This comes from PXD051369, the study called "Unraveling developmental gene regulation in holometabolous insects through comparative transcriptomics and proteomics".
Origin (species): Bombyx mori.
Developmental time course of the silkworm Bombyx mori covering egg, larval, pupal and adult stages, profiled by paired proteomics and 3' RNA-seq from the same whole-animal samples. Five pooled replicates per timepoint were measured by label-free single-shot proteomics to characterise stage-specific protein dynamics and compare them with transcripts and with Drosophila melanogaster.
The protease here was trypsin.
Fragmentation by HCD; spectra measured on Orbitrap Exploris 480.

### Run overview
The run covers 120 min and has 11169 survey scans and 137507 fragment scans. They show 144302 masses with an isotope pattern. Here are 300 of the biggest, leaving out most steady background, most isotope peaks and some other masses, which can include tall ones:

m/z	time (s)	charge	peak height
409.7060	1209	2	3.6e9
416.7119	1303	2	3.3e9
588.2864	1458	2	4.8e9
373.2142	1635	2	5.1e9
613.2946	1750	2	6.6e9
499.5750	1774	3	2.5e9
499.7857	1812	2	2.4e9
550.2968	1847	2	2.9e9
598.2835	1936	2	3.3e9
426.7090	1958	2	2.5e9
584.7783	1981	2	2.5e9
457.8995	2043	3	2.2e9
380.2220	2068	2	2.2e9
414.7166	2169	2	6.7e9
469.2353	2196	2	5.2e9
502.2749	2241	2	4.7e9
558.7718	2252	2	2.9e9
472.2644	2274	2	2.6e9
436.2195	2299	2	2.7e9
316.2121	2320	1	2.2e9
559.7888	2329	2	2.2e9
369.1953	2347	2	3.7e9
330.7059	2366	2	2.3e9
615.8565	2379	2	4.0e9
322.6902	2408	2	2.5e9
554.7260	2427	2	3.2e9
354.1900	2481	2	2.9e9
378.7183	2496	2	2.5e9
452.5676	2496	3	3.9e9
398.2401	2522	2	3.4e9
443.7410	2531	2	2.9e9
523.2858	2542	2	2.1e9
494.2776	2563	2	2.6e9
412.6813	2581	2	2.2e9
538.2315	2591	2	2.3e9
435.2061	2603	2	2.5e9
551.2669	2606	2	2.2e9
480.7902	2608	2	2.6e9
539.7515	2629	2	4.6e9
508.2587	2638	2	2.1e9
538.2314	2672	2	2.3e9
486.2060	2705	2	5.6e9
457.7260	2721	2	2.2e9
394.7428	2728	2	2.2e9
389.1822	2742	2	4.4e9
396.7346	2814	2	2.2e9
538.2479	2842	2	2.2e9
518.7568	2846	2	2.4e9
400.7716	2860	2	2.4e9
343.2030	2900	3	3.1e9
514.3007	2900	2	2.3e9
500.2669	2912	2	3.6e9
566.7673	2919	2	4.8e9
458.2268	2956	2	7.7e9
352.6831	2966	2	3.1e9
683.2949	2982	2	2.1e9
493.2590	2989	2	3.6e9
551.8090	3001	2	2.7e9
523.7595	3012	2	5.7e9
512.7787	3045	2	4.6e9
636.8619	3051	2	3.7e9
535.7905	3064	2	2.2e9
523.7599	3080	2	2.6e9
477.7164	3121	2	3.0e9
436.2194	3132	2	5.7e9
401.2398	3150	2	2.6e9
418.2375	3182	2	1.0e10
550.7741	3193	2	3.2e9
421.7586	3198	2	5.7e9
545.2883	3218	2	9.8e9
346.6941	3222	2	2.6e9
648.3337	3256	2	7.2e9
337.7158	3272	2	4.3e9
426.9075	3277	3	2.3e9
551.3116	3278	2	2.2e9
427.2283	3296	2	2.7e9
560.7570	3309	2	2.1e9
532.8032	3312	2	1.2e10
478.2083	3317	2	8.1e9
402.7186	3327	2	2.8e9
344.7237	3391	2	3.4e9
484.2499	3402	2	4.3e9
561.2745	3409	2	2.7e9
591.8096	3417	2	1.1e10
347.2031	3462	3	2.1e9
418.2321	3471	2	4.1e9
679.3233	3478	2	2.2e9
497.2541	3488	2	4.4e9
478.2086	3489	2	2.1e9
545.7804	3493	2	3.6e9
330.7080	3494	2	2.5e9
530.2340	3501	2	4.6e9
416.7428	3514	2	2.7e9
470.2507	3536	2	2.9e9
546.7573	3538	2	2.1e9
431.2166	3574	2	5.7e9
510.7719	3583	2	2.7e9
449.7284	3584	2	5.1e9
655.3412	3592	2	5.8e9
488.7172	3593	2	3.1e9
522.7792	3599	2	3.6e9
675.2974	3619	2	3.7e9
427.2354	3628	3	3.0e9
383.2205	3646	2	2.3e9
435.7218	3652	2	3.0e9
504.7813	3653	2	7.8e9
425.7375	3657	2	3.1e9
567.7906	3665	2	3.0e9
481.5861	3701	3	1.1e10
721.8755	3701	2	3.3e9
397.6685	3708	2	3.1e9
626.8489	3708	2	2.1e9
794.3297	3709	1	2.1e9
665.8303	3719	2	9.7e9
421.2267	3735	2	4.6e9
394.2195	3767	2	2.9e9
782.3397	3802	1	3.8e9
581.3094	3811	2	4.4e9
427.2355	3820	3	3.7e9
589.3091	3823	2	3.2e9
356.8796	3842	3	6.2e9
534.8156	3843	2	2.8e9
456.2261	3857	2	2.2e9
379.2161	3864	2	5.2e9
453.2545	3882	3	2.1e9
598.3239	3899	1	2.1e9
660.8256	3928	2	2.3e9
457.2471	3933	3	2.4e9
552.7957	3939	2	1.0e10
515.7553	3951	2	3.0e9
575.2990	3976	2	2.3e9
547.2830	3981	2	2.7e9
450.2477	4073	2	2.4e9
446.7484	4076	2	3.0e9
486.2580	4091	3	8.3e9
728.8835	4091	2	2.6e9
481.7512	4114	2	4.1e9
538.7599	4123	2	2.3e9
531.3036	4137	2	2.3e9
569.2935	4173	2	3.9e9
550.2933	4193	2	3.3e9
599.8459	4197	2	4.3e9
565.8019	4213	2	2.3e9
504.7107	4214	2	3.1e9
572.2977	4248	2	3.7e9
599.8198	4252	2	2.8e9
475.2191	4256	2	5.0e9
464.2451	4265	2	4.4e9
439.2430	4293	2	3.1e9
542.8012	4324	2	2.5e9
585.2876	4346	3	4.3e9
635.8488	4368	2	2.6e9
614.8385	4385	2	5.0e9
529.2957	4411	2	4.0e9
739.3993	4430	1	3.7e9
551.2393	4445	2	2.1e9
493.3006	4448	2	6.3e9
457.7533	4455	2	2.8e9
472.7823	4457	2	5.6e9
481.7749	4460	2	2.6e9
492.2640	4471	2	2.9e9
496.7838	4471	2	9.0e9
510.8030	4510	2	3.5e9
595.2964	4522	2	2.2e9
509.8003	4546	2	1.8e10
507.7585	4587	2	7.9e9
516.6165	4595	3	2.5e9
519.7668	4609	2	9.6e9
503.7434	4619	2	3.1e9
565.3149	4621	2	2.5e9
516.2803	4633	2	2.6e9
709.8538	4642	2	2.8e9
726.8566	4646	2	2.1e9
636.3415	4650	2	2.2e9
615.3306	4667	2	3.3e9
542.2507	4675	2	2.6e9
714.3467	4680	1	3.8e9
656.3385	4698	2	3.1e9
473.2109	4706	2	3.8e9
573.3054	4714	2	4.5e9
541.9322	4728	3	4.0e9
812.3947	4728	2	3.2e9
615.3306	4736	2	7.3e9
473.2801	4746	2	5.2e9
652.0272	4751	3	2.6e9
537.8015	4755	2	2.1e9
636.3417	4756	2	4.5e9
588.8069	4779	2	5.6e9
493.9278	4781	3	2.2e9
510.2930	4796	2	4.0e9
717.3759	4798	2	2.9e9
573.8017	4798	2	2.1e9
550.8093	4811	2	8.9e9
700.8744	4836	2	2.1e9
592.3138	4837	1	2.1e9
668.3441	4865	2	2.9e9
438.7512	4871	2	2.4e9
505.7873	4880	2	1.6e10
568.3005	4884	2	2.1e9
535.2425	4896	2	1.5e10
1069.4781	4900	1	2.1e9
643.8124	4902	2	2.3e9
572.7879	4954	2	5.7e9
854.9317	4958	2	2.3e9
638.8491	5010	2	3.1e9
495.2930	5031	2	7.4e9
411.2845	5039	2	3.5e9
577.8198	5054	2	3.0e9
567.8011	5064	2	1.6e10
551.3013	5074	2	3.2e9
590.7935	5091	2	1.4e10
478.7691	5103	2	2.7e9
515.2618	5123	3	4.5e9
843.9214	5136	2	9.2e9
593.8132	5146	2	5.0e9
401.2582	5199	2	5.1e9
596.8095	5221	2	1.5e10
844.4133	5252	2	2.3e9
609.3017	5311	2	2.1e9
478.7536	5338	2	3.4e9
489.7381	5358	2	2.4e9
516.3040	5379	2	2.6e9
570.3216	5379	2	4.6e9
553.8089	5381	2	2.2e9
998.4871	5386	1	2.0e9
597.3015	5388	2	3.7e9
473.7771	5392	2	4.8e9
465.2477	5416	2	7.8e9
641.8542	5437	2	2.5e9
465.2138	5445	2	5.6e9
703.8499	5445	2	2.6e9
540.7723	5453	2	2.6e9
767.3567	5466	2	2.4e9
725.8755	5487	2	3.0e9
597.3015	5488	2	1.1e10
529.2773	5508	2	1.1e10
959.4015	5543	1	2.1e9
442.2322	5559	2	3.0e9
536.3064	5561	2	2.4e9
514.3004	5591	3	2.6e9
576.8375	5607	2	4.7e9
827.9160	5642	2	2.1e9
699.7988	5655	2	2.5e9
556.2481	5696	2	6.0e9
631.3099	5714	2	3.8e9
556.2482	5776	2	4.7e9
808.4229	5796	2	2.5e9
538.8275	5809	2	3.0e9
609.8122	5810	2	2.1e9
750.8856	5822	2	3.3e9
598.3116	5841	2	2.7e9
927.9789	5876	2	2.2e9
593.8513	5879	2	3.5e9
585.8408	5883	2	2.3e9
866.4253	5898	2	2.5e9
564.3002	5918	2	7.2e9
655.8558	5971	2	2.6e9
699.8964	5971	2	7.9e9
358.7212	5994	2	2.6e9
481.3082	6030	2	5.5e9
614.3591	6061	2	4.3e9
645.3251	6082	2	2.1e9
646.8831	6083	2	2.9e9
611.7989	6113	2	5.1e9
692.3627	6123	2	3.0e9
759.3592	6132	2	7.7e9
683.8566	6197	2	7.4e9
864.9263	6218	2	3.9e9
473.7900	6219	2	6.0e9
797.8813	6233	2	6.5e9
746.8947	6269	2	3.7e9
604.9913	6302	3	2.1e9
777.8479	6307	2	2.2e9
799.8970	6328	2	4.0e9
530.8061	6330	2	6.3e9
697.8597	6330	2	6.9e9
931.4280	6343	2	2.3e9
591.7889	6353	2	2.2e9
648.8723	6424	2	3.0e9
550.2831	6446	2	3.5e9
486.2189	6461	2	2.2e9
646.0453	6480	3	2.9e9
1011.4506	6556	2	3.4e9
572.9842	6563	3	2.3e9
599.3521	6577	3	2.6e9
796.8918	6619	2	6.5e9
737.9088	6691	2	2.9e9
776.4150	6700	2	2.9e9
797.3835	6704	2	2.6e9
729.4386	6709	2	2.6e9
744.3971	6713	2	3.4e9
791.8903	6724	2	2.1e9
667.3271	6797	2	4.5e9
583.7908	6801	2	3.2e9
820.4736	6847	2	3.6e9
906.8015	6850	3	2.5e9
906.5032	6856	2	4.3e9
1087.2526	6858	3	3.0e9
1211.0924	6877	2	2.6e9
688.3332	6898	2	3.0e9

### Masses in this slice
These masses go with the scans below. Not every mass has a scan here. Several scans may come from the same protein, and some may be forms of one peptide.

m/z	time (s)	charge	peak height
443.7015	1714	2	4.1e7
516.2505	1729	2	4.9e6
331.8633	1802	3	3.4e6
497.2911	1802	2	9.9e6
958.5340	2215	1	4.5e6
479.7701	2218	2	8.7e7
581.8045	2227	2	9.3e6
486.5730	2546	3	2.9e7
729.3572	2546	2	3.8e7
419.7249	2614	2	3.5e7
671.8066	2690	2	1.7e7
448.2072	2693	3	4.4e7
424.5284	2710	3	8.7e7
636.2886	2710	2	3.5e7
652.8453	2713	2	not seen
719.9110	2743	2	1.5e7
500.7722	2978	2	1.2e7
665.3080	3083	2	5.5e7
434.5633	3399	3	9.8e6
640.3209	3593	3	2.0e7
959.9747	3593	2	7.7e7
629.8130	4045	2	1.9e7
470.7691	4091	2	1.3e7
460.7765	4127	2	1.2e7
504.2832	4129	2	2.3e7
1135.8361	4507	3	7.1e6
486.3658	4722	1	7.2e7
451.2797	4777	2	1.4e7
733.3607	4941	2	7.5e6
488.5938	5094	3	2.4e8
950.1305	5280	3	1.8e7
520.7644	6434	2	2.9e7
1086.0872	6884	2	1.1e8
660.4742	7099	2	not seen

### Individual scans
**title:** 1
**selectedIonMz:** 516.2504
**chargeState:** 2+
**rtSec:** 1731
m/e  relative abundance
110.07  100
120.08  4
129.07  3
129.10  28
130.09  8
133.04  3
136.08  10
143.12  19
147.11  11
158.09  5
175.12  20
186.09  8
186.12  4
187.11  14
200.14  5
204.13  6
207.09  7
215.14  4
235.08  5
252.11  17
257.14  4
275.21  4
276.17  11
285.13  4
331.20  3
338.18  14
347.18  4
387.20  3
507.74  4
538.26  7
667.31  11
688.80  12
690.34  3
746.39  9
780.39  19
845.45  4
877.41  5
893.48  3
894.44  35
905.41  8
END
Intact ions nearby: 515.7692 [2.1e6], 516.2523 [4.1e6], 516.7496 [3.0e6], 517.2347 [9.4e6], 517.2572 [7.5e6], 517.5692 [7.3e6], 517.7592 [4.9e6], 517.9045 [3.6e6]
Interpretation: HNIEAEYR
Confidence: very high, 99%
From: Thymidylate kinase (A0A8R1WEE8)
Interpreted peaks:
mz,ion
175.12,y1
338.18,y2
538.26,y4
667.31,y5
780.39,y6
894.44,y7
252.11,b2
158.09,y1-NH3
877.41,y7-NH3
235.08,b2-NH3
347.18,b3-H2O
507.74,prec-NH3++
110.07,imm H
136.08,imm Y

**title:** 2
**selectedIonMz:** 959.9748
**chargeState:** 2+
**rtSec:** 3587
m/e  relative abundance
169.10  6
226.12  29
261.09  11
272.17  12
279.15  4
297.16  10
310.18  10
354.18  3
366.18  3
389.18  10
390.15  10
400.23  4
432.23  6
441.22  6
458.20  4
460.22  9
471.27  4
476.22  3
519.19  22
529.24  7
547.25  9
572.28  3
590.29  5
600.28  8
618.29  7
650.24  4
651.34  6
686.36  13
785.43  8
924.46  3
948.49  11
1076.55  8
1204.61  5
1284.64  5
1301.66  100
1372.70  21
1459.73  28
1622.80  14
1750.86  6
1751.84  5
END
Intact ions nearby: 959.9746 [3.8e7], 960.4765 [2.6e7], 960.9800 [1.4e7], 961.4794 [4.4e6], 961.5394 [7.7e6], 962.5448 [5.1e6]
Interpretation: APQYSAPQQYVSQAQPR
Confidence: very high, 99%
From: Putative cuticle protein (BmorCPR10, C0H6K1)
Interpreted peaks:
mz,ion
272.17,y2
400.23,y3
471.27,y4
686.36,y6
785.43,y7
948.49,y8
1076.55,y9
1204.61,y10
1301.66,y11
1372.70,y12
1459.73,y13
1622.80,y14
1750.86,y15
924.46,y16++
169.10,b2
297.16,b3
460.22,b4
547.25,b5
618.29,b6
1284.64,y11-NH3
279.15,b3-H2O
529.24,b5-H2O
600.28,b6-H2O
590.29,a6
226.12,internal-PQ
354.18,internal-PQQ
389.18,internal-PQY
476.22,internal-PQYS

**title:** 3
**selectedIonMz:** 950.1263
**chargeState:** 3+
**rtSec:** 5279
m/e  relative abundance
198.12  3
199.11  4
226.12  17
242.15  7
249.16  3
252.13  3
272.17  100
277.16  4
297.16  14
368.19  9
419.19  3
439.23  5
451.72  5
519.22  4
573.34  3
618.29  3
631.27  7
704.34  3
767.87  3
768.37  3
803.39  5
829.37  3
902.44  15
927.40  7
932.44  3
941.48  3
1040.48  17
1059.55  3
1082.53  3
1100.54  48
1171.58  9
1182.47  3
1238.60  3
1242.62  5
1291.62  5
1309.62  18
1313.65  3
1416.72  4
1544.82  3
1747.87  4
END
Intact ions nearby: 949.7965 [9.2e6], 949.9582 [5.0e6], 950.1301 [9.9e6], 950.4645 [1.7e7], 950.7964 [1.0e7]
Interpretation: N(+0.98)GFQAVGDHIPTAPQAAAPTPGYTPDPR isolated at M+1
Confidence: high, 85%
From: Putative cuticle protein (BmorCPR10, C0H6K1)
Interpreted peaks:
mz,ion
272.17,y2
902.44,y8
451.72,y8++
1100.54,y10
1171.58,y11
1242.62,y12
1313.65,y13
519.22,b5
618.29,b6
927.40,b9
1040.48,b10
1238.60,b12
1309.62,b13
767.87,b15++
803.39,b16++
1082.53,y10-H2O
1291.62,b13-H2O
198.12,internal-PQ-CO
199.11,internal-PT
226.12,internal-PQ
297.16,internal-APQ
368.19,internal-APQA
419.19,internal-TPGY
439.23,internal-PQAAA
631.27,internal-PGYTPD
768.37,b15++ isotope

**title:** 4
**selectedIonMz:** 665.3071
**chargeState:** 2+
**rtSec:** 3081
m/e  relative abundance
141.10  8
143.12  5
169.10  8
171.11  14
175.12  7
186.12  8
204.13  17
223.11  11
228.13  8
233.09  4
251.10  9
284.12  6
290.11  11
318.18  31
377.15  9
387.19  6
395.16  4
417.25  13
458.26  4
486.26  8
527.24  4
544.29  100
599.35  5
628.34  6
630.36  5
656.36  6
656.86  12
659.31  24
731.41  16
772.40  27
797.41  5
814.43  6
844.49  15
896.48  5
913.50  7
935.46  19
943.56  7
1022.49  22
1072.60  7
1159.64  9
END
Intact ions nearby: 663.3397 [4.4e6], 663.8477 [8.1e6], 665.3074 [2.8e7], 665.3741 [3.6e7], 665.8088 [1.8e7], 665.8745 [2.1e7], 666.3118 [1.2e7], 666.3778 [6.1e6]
Interpretation: GSYSYIDPSGQR
Confidence: very high, 99%
From: Putative cuticle protein (BmorCPR10, C0H6K1)
Interpreted peaks:
mz,ion
175.12,y1
544.29,y5
659.31,y6
772.40,y7
935.46,y8
1022.49,y9
395.16,b4
290.11,b3-H2O
377.15,b4-H2O
223.11,internal-SY-CO
233.09,internal-SY-H2O
251.10,internal-SY

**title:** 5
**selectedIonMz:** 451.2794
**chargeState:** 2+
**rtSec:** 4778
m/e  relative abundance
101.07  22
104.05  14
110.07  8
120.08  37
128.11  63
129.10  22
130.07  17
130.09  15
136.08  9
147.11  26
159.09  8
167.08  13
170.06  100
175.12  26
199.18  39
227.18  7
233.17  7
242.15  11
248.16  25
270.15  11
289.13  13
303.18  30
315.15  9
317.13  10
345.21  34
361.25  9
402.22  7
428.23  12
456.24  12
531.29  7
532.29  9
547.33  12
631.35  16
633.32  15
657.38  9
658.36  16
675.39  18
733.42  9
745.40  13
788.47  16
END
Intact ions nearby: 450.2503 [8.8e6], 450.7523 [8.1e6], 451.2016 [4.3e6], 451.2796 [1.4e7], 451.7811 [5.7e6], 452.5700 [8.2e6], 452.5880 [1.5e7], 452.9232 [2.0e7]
Interpretation: LLQWITK
Confidence: very high, 99%
From: Myrosinase 1-like (A0A8R2ALE6)
Interpreted peaks:
mz,ion
147.11,y1
248.16,y2
361.25,y3
547.33,y4
675.39,y5
788.47,y6
227.18,b2
129.10,y1-H2O
130.09,y1-NH3
657.38,y5-H2O
658.36,y5-NH3
199.18,a2
428.23,internal-LQW
101.07,imm Q
159.09,imm W

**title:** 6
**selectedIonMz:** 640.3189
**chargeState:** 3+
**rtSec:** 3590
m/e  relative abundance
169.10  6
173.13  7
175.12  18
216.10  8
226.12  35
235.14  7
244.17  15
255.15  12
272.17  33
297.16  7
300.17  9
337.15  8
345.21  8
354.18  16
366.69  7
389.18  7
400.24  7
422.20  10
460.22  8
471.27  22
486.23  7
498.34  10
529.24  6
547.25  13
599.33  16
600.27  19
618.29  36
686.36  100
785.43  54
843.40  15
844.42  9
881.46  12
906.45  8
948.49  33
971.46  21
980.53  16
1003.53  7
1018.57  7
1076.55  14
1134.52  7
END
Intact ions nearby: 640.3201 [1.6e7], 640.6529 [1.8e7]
Same neutral mass as scan 2, in a different charge state and at about the same time. Recurring here: that scan's b5, b6, y2, y4, y6, y7, y8 and y9.
Interpretation: APQYSAPQQYVSQAQPR
Confidence: very high, 98%
From: Putative cuticle protein (BmorCPR10, C0H6K1)
Interpreted peaks:
mz,ion
175.12,y1
272.17,y2
471.27,y4
599.33,y5
686.36,y6
785.43,y7
948.49,y8
1076.55,y9
169.10,b2
297.16,b3
460.22,b4
547.25,b5
618.29,b6
843.40,b8
971.46,b9
1134.52,b10
255.15,y2-NH3
529.24,b5-H2O
600.27,b6-H2O
216.10,internal-SQ
226.12,internal-PQ
354.18,internal-PQQ
389.18,internal-PQY

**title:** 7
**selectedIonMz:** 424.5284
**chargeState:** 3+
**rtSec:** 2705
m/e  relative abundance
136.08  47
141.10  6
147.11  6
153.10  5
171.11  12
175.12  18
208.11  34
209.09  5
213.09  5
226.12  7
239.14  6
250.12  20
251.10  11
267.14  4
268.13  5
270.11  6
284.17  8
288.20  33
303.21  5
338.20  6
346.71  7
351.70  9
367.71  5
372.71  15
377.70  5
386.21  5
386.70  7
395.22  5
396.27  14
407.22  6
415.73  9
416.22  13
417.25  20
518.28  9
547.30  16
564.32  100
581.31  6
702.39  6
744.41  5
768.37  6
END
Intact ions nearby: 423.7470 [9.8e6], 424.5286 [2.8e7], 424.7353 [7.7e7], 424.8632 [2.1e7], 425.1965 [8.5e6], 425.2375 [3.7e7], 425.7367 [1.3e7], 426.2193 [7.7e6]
Interpretation: APDGYSYSFHK
Confidence: high, 90%
From: Putative cuticle protein (BmorCPR10, C0H6K1)
Interpreted peaks:
mz,ion
147.11,y1
284.17,y2
518.28,y4
768.37,y6
267.14,y2-NH3
141.10,a2
136.08,imm Y

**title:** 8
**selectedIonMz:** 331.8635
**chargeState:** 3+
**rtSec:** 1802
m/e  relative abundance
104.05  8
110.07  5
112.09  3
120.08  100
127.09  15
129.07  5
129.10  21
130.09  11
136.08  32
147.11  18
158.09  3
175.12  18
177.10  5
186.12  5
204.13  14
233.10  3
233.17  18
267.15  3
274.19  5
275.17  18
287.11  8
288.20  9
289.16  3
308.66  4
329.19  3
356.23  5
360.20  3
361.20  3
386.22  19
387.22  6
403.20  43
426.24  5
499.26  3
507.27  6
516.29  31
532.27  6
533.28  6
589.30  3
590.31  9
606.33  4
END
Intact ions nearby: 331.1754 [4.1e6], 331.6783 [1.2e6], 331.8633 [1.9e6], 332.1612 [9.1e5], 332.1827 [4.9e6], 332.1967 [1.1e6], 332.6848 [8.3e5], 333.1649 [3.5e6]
Interpretation: KTVNYIAGK
Confidence: very high, 99%
From: Putative cuticle protein (BmorCPR10, C0H6K1)
Interpreted peaks:
mz,ion
147.11,y1
204.13,y2
275.17,y3
289.16,y8+++
606.33,b5
129.10,y1-H2O
130.09,y1-NH3
186.12,y2-H2O
426.24,b4-NH3
589.30,b5-NH3
387.22,b7-NH3++
136.08,imm Y

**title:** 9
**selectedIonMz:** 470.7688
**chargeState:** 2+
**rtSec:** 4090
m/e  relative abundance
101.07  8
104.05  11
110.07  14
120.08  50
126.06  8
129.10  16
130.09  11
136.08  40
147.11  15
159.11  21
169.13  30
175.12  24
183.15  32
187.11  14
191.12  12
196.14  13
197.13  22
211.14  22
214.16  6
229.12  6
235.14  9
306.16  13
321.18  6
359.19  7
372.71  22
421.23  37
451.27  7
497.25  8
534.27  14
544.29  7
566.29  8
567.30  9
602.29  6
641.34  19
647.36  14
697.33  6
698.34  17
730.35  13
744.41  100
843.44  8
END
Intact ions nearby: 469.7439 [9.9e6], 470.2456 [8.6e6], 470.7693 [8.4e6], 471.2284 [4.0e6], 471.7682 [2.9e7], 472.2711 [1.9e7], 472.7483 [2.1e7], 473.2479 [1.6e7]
Interpretation: VPPLVEMR
Confidence: very high, 99%
From: Ku domain-containing protein (A0A8R2M6E9)
Interpreted peaks:
mz,ion
175.12,y1
306.16,y2
534.27,y4
647.36,y5
744.41,y6
372.71,y6++
421.23,y7++
197.13,b2
169.13,a2
183.15,internal-PL-CO
211.14,internal-PL
229.12,internal-VE
104.05,imm M

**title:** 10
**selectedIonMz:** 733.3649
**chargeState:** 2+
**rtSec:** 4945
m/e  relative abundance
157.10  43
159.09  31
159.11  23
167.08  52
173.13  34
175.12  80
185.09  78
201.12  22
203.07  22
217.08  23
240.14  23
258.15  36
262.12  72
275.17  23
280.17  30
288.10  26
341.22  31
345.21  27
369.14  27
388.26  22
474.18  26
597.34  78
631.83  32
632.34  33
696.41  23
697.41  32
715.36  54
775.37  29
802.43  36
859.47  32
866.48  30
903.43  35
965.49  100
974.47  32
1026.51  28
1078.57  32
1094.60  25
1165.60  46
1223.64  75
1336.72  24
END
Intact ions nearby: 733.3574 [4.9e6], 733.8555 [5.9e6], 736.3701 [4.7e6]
Interpretation: SDPSIYNNWLQK isolated at M+1
Confidence: very high, 99%
From: Ku domain-containing protein (A0A8R2M6E9)
Interpreted peaks:
mz,ion
275.17,y2
388.26,y3
802.43,y6
965.49,y7
1078.57,y8
1165.60,y9
631.83,y10++
203.07,b2
258.15,y2-NH3
369.14,b4-H2O
159.09,imm W
632.34,y10++ isotope

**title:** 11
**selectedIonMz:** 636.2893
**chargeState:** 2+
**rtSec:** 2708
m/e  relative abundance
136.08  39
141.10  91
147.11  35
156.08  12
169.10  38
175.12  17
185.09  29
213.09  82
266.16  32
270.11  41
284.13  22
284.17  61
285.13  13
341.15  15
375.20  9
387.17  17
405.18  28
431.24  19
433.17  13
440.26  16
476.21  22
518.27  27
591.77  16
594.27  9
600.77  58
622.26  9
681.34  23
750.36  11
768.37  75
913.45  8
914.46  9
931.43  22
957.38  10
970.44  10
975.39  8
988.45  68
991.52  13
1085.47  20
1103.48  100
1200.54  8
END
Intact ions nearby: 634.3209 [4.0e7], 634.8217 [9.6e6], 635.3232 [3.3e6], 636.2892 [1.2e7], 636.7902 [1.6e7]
Same neutral mass as scan 7, in a different charge state and at about the same time. Recurring here: that scan's y1, y2, y4 and y6.
Interpretation: APDGYSYSFHK
Confidence: very high, 99%
From: Putative cuticle protein (BmorCPR10, C0H6K1)
Interpreted peaks:
mz,ion
147.11,y1
284.17,y2
431.24,y3
518.27,y4
681.34,y5
768.37,y6
931.43,y7
988.45,y8
1103.48,y9
1200.54,y10
600.77,y10++
169.10,b2
284.13,b3
341.15,b4
266.16,y2-H2O
750.36,y6-H2O
970.44,y8-H2O
1085.47,y9-H2O
591.77,y10-H2O++
141.10,a2
185.09,internal-PD-CO
213.09,internal-PD
270.11,internal-PDG
285.13,internal-FH
433.17,internal-PDGY
136.08,imm Y

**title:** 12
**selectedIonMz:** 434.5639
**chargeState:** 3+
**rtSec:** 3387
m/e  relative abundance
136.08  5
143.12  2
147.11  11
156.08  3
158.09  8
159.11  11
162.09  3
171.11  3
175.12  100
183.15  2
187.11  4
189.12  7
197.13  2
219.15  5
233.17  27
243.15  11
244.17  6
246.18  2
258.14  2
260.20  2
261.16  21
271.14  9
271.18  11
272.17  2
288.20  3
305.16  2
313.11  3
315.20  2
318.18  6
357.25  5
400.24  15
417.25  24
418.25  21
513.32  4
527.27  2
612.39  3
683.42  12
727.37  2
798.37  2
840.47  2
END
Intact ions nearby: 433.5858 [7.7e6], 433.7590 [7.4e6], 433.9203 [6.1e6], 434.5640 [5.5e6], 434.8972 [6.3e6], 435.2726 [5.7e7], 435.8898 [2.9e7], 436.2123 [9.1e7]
Interpretation: KAENEPFEIPK
Confidence: very low, 30%
From: Ku domain-containing protein (A0A8R2M6E9), if the peptide is right
Interpreted peaks:
mz,ion
147.11,y1
244.17,y2
357.25,y3
798.37,b7-H2O

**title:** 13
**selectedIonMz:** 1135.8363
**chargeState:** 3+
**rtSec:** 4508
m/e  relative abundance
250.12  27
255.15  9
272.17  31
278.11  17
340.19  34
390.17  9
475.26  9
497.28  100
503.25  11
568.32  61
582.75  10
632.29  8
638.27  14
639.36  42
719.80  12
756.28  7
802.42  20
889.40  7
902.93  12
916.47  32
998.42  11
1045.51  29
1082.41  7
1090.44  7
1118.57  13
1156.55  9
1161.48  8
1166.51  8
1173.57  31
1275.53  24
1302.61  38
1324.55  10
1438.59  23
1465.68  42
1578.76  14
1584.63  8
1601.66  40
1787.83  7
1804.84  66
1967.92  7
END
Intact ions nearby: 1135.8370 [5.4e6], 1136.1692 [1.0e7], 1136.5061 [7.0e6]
Interpretation: NYGGKPNEDDGQYYPELYEQENYAAPQPR
Confidence: very high, 99%
From: Putative cuticle protein (BmorCPR10, C0H6K1)
Interpreted peaks:
mz,ion
272.17,y2
497.28,y4
568.32,y5
639.36,y6
802.42,y7
916.47,y8
1045.51,y9
1173.57,y10
1302.61,y11
1465.68,y12
1578.76,y13
902.93,y15++
1967.92,y16
278.11,b2
1090.44,b10
1275.53,b12
638.27,b12++
1438.59,b13
719.80,b13++
1601.66,b14
255.15,y2-NH3
1156.55,y10-NH3
1787.83,y15-NH3
1584.63,b14-NH3
250.12,a2
340.19,internal-PEL
390.17,internal-YPE
503.25,internal-YPEL
632.29,internal-PELYE

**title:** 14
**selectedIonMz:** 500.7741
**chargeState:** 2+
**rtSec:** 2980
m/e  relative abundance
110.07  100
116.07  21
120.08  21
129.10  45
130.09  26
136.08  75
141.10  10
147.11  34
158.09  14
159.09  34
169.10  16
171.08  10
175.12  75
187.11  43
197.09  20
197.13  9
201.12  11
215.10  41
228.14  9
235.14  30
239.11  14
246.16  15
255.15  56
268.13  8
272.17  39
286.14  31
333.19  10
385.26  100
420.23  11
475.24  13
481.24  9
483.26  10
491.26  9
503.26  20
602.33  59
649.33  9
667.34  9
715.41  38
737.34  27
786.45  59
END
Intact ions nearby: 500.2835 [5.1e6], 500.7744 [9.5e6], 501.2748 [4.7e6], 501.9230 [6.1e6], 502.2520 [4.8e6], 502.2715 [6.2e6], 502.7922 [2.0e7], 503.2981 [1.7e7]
Interpretation: (+42.01)-TAAIVQEAR
Confidence: moderate, 80%
From: Putative cuticle protein (BmorCPR10, C0H6K1), if the peptide is right
Interpreted peaks:
mz,ion
175.12,y1
246.16,y2
503.26,y4
602.33,y5
715.41,y6
786.45,y7
215.10,b2
286.14,b3
158.09,y1-NH3
197.09,b2-H2O
268.13,b3-H2O
116.07,a1
187.11,a2

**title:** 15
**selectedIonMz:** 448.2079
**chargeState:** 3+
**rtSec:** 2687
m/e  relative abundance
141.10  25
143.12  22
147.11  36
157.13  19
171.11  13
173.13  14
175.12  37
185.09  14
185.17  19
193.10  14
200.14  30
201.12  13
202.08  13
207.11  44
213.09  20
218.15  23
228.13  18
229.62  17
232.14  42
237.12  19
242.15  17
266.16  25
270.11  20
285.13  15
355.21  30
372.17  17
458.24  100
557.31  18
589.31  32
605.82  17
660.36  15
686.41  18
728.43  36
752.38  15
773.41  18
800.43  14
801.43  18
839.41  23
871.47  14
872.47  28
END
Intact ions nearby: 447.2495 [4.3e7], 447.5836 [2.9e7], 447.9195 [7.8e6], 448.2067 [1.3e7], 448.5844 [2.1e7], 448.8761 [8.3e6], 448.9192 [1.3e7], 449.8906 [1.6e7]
Compared with scan 11, the neutral mass is about 71.04 Da heavier. Shifted by that mass: that scan's y1 to 218.15 (y2 here), y2 to 355.21 (y3 here), y4 to 589.31 (y5 here), y5 to 752.38 (y6 here), y6 to 839.41 (y7 here).
Interpretation: APDGYSYSFHKA
Confidence: high, 90%
From: Putative cuticle protein (BmorCPR10, C0H6K1)
Interpreted peaks:
mz,ion
218.15,y2
355.21,y3
589.31,y5
752.38,y6
839.41,y7
200.14,y2-H2O
201.12,y2-NH3
141.10,a2
Likely co-fragmented peptide: IQNLADKVPEGR/3 at m/z 447.25, with y1 175.12, y2 232.14, y4 458.24, y5 557.31, y7 800.43, y8 871.47

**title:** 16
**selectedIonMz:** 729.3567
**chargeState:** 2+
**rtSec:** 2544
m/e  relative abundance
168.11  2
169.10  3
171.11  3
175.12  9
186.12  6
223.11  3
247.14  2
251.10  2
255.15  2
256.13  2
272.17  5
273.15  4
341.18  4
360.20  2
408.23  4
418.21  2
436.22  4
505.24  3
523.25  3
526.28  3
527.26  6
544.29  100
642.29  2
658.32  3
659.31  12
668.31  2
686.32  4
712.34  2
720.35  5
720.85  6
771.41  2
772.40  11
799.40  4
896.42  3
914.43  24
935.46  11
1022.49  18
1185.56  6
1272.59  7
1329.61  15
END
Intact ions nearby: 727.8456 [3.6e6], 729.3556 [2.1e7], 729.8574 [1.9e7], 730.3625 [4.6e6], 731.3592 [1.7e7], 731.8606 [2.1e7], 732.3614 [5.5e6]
Relative to scan 4, this peptide measures about 128.10 Da heavier. Shared peaks include that scan's y1, y5, y6, y7, y8 and y9. Shifted by that mass: that scan's b4 to 523.25 (b5 here).
Interpretation: KGSYSYIDPSGQR
Confidence: very high, 99%
From: Putative cuticle protein (BmorCPR10, C0H6K1)
Interpreted peaks:
mz,ion
175.12,y1
360.20,y3
544.29,y5
659.31,y6
772.40,y7
935.46,y8
1022.49,y9
1185.56,y10
1272.59,y11
1329.61,y12
186.12,b2
273.15,b3
436.22,b4
523.25,b5
686.32,b6
799.40,b7
914.43,b8
526.28,y5-H2O
527.26,y5-NH3
168.11,b2-H2O
169.10,b2-NH3
255.15,b3-H2O
256.13,b3-NH3
418.21,b4-H2O
505.24,b5-H2O
668.31,b6-H2O
896.42,b8-H2O
408.23,a4
658.32,a6
771.41,a7
720.35,prec-H2O++
223.11,internal-SY-CO
251.10,internal-SY
720.85,prec-H2O++ isotope

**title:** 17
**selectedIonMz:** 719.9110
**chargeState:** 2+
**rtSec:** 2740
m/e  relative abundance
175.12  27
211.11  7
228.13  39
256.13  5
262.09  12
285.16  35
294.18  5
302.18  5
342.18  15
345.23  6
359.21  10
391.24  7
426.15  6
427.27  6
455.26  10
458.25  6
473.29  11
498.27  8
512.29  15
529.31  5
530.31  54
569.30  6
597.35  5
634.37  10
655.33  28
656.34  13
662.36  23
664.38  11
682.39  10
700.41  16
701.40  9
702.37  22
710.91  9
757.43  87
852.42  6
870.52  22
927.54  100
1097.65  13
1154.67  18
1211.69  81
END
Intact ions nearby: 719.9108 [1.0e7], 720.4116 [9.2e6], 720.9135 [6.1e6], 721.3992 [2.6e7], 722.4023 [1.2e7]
Interpretation: unidentified

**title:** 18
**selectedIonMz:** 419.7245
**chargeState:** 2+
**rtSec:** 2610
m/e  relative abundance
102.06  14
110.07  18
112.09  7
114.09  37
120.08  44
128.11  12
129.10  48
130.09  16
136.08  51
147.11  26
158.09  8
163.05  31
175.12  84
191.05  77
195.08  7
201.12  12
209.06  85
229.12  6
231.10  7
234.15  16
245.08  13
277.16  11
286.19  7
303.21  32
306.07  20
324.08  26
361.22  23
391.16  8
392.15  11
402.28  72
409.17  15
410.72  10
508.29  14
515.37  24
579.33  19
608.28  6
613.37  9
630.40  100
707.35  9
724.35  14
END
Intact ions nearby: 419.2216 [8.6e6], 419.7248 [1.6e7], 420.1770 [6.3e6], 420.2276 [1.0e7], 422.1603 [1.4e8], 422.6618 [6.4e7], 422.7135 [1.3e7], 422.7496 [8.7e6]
Interpretation: IDEFVSK isolated at M+1
Confidence: moderate, 75%
From: Zinc finger ZPR1-type domain-containing protein (A0A8R2AJX5), if the peptide is right
Interpreted peaks:
mz,ion
147.11,y1
234.15,y2
724.35,y6
229.12,b2
129.10,y1-H2O
130.09,y1-NH3
201.12,a2
102.06,imm E
120.08,imm F

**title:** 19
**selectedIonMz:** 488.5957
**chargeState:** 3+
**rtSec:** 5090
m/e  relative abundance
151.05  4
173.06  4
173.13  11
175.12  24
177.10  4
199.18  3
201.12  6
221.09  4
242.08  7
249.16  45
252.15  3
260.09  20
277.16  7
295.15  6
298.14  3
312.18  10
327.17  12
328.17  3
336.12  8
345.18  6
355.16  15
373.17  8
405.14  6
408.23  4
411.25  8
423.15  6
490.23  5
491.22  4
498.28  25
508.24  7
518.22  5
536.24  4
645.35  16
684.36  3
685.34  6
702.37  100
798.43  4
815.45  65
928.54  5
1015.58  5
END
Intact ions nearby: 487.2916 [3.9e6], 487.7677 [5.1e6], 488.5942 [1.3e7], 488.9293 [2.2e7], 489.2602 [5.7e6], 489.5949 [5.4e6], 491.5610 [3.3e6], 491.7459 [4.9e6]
Interpretation: LYGDSIIGFSVHR
Confidence: moderate, 75%
Interpreted peaks:
mz,ion
175.12,y1
312.18,y2
411.25,y3
498.28,y4
645.35,y5
702.37,y6
815.45,y7
408.23,y7++
928.54,y8
1015.58,y9
277.16,b2
536.24,b5
295.15,y2-NH3
684.36,y6-H2O
685.34,y6-NH3
798.43,y7-NH3
518.22,b5-H2O
249.16,a2
508.24,a5
173.06,internal-GD
173.13,internal-SI-CO
201.12,internal-SI
221.09,internal-YG
242.08,internal-GDS-H2O
260.09,internal-GDS
336.12,internal-YGD
373.17,internal-GDSI
423.15,internal-YGDS

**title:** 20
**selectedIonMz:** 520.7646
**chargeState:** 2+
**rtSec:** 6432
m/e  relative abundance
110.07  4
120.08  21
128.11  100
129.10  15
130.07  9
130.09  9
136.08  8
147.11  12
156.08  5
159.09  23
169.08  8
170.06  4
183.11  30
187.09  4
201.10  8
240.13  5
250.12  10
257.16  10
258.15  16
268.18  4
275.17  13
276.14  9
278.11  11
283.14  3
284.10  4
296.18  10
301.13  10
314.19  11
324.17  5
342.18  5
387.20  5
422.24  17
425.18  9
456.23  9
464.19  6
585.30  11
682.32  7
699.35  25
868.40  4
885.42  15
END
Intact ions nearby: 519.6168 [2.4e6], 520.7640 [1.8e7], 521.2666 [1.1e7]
Interpretation: MLPNYM(+15.99)KK
Confidence: high, 90%
From: PH domain-containing protein (A0A8R2HNY5)
Interpreted peaks:
mz,ion
147.11,y1
422.24,y3
585.30,y4
699.35,y5
342.18,b3
456.23,b4
129.10,y1-H2O
130.09,y1-NH3
682.32,y5-NH3
324.17,b3-H2O
314.19,a3
136.08,imm Y

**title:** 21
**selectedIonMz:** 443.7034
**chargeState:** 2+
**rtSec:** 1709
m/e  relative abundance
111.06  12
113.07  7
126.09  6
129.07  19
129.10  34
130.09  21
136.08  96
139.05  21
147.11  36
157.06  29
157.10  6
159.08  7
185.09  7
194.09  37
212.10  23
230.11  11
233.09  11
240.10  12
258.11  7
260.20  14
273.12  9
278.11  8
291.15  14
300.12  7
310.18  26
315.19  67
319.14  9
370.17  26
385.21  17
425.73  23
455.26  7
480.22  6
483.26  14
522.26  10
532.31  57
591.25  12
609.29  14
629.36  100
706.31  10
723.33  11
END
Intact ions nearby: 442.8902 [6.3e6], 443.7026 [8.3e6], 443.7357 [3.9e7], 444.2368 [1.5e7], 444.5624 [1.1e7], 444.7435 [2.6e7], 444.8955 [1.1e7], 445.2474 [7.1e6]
Interpretation: YNSPDYK
Confidence: very high, 99%
From: Putative cuticle protein (BmorCPR10, C0H6K1)
Interpreted peaks:
mz,ion
147.11,y1
310.18,y2
522.26,y4
609.29,y5
723.33,y6
278.11,b2
129.10,y1-H2O
130.09,y1-NH3
706.31,y6-NH3
300.12,internal-SPD
136.08,imm Y

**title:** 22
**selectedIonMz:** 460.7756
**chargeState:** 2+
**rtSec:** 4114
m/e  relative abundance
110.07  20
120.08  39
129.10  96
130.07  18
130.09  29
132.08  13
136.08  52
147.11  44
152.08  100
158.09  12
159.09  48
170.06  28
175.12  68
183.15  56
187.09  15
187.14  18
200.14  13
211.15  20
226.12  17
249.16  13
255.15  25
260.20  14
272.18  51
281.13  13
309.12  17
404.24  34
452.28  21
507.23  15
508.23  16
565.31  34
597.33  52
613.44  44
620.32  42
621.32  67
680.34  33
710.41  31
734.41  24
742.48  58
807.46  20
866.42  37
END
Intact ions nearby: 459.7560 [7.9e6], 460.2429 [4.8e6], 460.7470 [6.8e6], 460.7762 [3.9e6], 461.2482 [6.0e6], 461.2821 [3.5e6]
Interpretation: IPISSYIK
Confidence: very high, 99%
From: Ku domain-containing protein (A0A8R2M6E9)
Interpreted peaks:
mz,ion
147.11,y1
260.20,y2
597.33,y5
710.41,y6
807.46,y7
211.15,b2
129.10,y1-H2O
130.09,y1-NH3
183.15,a2
136.08,imm Y

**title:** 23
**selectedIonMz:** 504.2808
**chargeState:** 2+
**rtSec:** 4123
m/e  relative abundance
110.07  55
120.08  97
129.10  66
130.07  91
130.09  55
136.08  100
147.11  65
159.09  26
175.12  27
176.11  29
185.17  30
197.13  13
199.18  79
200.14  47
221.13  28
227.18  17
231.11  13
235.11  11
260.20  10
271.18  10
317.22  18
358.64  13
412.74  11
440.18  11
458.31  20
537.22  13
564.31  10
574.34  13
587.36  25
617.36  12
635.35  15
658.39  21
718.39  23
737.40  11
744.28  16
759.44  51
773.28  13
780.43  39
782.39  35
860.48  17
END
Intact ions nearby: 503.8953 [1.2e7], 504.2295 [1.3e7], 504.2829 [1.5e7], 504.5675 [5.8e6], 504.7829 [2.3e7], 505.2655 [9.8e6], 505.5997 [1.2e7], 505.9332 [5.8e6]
Interpretation: FTTAEGLLR
Confidence: very high, 99%
From: Zinc finger ZPR1-type domain-containing protein (A0A8R2AJX5)
Interpreted peaks:
mz,ion
175.12,y1
458.31,y4
587.36,y5
658.39,y6
759.44,y7
860.48,y8
271.18,y2-NH3
231.11,b2-H2O
221.13,a2
120.08,imm F

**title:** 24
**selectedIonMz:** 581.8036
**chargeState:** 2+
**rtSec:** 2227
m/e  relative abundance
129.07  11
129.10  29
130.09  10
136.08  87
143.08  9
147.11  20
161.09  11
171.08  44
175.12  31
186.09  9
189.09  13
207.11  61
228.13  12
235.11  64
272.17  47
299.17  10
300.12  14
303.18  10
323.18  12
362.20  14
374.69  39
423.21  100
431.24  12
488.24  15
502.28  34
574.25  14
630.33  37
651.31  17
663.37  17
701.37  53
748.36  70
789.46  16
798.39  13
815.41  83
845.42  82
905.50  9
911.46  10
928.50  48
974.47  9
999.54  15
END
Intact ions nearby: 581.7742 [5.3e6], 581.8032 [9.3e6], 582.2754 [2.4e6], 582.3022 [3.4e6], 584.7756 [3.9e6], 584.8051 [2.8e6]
Interpretation: YALNAQAQQR
Confidence: very high, 99%
From: SPARC-related modular calcium-binding protein 1 (A0A8R2M991)
Interpreted peaks:
mz,ion
175.12,y1
303.18,y2
431.24,y3
502.28,y4
630.33,y5
701.37,y6
815.41,y7
928.50,y8
999.54,y9
235.11,b2
798.39,y7-NH3
911.46,y8-NH3
207.11,a2
186.09,internal-NA
228.13,internal-LN
299.17,internal-ALN
136.08,imm Y

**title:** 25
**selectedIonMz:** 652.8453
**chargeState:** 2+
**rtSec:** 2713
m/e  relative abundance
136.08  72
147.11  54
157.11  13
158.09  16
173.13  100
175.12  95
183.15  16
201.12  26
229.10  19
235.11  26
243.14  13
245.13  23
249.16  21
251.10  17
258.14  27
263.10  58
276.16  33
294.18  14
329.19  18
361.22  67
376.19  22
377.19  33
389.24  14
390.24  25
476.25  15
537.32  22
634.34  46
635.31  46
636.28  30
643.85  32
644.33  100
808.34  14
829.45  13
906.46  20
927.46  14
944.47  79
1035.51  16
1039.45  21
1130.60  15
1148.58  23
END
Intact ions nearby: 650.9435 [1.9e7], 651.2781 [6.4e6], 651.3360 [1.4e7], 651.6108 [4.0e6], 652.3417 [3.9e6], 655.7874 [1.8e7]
Interpretation: RIESLTEDVSR
Confidence: very high, 99%
From: Cell division cycle 5-like protein (A0A8R2LXP2)
Interpreted peaks:
mz,ion
175.12,y1
361.22,y3
476.25,y4
906.46,y8
1035.51,y9
1148.58,y10
829.45,b7
944.47,b8
157.11,y1-H2O
158.09,y1-NH3
245.13,y2-NH3
927.46,b8-NH3
643.85,prec-H2O++
644.33,prec-NH3++

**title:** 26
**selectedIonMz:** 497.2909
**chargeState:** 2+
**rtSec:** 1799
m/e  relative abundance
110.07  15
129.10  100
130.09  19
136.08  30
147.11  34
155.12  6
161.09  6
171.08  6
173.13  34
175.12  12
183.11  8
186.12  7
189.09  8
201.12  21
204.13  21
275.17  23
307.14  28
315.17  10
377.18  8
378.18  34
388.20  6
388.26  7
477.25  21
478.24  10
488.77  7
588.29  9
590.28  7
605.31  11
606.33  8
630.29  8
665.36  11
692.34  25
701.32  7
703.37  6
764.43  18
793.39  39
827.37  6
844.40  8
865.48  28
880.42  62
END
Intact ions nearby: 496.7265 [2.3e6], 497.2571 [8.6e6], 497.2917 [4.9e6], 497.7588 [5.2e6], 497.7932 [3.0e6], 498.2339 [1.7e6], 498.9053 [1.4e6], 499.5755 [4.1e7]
Same neutral mass as scan 8, at another charge and at about the same time. The peaks in common include scan 8's b5, y1, y2 and y3.
Interpretation: KTVNYIAGK
Confidence: very high, 99%
From: Putative cuticle protein (BmorCPR10, C0H6K1)
Interpreted peaks:
mz,ion
147.11,y1
204.13,y2
275.17,y3
388.26,y4
665.36,y6
764.43,y7
865.48,y8
606.33,b5
129.10,y1-H2O
130.09,y1-NH3
186.12,y2-H2O
488.77,prec-NH3++
315.17,internal-TVN
377.18,internal-VNY
136.08,imm Y

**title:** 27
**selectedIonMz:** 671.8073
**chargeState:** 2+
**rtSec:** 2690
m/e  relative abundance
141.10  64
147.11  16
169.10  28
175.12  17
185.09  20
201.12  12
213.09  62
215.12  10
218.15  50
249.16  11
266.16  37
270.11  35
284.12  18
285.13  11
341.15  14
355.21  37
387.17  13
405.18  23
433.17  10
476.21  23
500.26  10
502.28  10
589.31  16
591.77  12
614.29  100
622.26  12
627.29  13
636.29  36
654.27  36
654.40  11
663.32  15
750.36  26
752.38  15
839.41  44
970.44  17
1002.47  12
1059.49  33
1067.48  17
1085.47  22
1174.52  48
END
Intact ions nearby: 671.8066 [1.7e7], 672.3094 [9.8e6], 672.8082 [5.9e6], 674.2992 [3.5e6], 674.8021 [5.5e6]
The same neutral mass as scan 15, in a different charge state and at about the same time. The peaks in common include scan 15's y2, y3, y5, y6 and y7.
Interpretation: APDGYSYSFHKA
Confidence: very high, 99%
From: Putative cuticle protein (BmorCPR10, C0H6K1)
Interpreted peaks:
mz,ion
218.15,y2
355.21,y3
502.28,y4
589.31,y5
752.38,y6
839.41,y7
1002.47,y8
1059.49,y9
1174.52,y10
636.29,y11++
169.10,b2
284.12,b3
341.15,b4
627.29,b11++
201.12,y2-NH3
141.10,a2
185.09,internal-PD-CO
213.09,internal-PD
266.16,internal-HK
270.11,internal-PDG
285.13,internal-FH
433.17,internal-PDGY
500.26,internal-SFHK

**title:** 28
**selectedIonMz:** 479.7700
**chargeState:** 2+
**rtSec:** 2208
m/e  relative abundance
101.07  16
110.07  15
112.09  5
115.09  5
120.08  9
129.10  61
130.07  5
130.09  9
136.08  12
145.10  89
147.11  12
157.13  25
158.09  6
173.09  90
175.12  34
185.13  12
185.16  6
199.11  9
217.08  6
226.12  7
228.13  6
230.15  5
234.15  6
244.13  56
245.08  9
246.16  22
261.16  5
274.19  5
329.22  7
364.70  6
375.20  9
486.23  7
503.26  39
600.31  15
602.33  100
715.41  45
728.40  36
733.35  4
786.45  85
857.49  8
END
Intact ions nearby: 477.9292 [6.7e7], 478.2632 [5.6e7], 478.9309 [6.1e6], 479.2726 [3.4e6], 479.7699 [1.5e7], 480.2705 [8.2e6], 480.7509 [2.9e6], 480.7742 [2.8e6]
Interpretation: TAAIVQEAR
Confidence: very high, 99%
From: Putative cuticle protein (BmorCPR10, C0H6K1)
Interpreted peaks:
mz,ion
175.12,y1
246.16,y2
375.20,y3
503.26,y4
602.33,y5
715.41,y6
786.45,y7
857.49,y8
173.09,b2
244.13,b3
158.09,y1-NH3
486.23,y4-NH3
226.12,b3-H2O
145.10,a2
157.13,internal-AI-CO
185.13,internal-AI
228.13,internal-VQ
101.07,imm Q
112.09,imm R-NH3

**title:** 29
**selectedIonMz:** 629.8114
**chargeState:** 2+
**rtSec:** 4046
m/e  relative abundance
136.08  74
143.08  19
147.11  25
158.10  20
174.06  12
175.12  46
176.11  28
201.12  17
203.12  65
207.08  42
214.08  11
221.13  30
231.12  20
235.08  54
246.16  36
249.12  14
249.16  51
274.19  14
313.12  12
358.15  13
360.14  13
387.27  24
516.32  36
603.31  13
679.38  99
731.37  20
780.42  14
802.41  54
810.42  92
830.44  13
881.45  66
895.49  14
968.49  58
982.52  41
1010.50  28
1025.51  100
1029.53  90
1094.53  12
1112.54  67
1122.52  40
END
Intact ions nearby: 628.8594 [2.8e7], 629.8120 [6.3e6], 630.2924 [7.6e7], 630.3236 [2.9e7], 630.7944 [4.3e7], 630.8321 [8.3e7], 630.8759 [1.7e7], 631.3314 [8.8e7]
Interpretation: FTTEEVEYIK
Confidence: high, 90%
From: Myrosinase 1-like (A0A8R2ALE6)
Interpreted peaks:
mz,ion
147.11,y1
780.42,y6
1010.50,y8
249.12,b2
1094.53,y9-NH3
221.13,a2
136.08,imm Y
Likely co-fragmented peptide: M(+15.99)SGSAMYELVR/2 at m/z 630.30, with y1 175.12, b2 235.08, y2 274.19, y3 387.27, y4 516.32, y5 679.38, y6 810.42, y7 881.45, y8 968.49, y9 1025.51, y10 1112.54

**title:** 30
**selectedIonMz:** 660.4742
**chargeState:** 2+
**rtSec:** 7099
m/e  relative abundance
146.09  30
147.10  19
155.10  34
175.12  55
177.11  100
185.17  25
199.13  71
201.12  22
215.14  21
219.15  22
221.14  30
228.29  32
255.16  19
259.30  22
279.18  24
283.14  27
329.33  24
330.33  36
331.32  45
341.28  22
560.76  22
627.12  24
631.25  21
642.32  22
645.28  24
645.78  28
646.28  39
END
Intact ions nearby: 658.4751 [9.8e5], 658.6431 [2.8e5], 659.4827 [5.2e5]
Interpretation: not identified

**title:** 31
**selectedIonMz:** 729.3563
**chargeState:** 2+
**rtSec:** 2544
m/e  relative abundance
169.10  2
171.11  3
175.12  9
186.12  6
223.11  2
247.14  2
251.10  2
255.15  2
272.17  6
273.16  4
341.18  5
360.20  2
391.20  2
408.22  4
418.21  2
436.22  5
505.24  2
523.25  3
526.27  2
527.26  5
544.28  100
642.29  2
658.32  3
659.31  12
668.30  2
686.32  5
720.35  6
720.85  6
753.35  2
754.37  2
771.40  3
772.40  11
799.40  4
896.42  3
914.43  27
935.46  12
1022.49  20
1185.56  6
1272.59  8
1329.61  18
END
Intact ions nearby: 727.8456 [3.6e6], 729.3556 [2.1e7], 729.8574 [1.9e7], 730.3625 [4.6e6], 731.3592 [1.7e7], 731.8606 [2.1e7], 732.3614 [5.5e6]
The same precursor as scan 16 and at about the same time. Shared peaks include that scan's y5, y6, y7, y8, y9, y10, y11 and y12.
Interpretation: KGSYSYIDPSGQR
Confidence: very high, 99%
From: Putative cuticle protein (BmorCPR10, C0H6K1)
Interpreted peaks:
mz,ion
175.12,y1
360.20,y3
544.28,y5
659.31,y6
772.40,y7
935.46,y8
1022.49,y9
1185.56,y10
1272.59,y11
1329.61,y12
186.12,b2
273.16,b3
436.22,b4
523.25,b5
686.32,b6
799.40,b7
914.43,b8
526.27,y5-H2O
527.26,y5-NH3
169.10,b2-NH3
255.15,b3-H2O
418.21,b4-H2O
505.24,b5-H2O
668.30,b6-H2O
391.20,b7-H2O++
896.42,b8-H2O
408.22,a4
658.32,a6
771.40,a7
720.35,prec-H2O++
720.85,prec-NH3++
223.11,internal-SY-CO
251.10,internal-SY

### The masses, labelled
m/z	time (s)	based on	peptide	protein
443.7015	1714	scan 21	YNSPDYK	BmorCPR10
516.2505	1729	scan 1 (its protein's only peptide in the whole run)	HNIEAEYR	Thymidylate kinase (A0A8R1WEE8) (rests on one peptide)
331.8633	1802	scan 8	KTVNYIAGK	BmorCPR10
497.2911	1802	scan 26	KTVNYIAGK	BmorCPR10
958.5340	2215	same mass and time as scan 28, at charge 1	TAAIVQEAR	BmorCPR10
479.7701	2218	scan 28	TAAIVQEAR	BmorCPR10
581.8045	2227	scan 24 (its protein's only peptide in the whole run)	YALNAQAQQR	SPARC-related modular calcium-binding protein 1 (A0A8R2M991) (rests on one peptide)
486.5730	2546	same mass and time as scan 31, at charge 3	KGSYSYIDPSGQR	BmorCPR10
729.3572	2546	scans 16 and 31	KGSYSYIDPSGQR	BmorCPR10
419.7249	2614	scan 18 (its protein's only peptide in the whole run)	IDEFVSK isolated at M+1 (uncertain)	Zinc finger ZPR1-type domain-containing protein (A0A8R2AJX5), if the peptide is right (rests on one peptide)
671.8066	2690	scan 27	APDGYSYSFHKA	BmorCPR10
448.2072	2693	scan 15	APDGYSYSFHKA	BmorCPR10
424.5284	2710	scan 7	APDGYSYSFHK	BmorCPR10
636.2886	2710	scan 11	APDGYSYSFHK	BmorCPR10
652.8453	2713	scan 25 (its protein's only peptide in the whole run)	RIESLTEDVSR	Cell division cycle 5-like protein (A0A8R2LXP2) (rests on one peptide)
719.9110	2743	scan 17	not assigned	-
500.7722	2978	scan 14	(+42.01)-TAAIVQEAR (uncertain)	BmorCPR10, if the peptide is right
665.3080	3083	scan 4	GSYSYIDPSGQR	BmorCPR10
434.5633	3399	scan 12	KAENEPFEIPK (only a guess)	Ku domain-containing protein (A0A8R2M6E9), if the peptide is right
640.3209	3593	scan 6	APQYSAPQQYVSQAQPR	BmorCPR10
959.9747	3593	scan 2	APQYSAPQQYVSQAQPR	BmorCPR10
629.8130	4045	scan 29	FTTEEVEYIK	Myrosinase 1-like (A0A8R2ALE6)
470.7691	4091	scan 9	VPPLVEMR	Ku domain-containing protein (A0A8R2M6E9)
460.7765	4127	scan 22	IPISSYIK	Ku domain-containing protein (A0A8R2M6E9)
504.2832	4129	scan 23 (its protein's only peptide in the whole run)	FTTAEGLLR	Zinc finger ZPR1-type domain-containing protein (A0A8R2AJX5) (rests on one peptide)
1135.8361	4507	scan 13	NYGGKPNEDDGQYYPELYEQENYAAPQPR	BmorCPR10
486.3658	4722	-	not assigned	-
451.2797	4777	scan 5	LLQWITK	Myrosinase 1-like (A0A8R2ALE6)
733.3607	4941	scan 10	SDPSIYNNWLQK isolated at M+1	Ku domain-containing protein (A0A8R2M6E9)
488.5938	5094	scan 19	LYGDSIIGFSVHR (uncertain)	-
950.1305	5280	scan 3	N(+0.98)GFQAVGDHIPTAPQAAAPTPGYTPDPR isolated at M+1	BmorCPR10
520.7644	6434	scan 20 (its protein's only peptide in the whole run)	MLPNYM(+15.99)KK	PH domain-containing protein (A0A8R2HNY5) (rests on one peptide)
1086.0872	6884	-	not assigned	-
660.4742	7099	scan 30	not assigned	-

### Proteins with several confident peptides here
- Scans 2, 3, 4, 6, 7, 8, 11, 13, 15, 16, 21, 26, 27, 28 and 31: 10 peptides of Putative cuticle protein (BmorCPR10, C0H6K1). These scans cover residues 34-42, 73-175 and 270-281 of its 281 residues. Scan 14 may belong here too.
- Scans 5 and 29: 2 peptides of Myrosinase 1-like (A0A8R2ALE6). These scans cover residues 316-325 and 387-393 of its 529 residues.
- Scans 9, 10 and 22: 3 peptides of Ku domain-containing protein (A0A8R2M6E9). These scans cover residues 231-238, 493-500 and 626-637 of its 704 residues. Scan 12 may belong here too.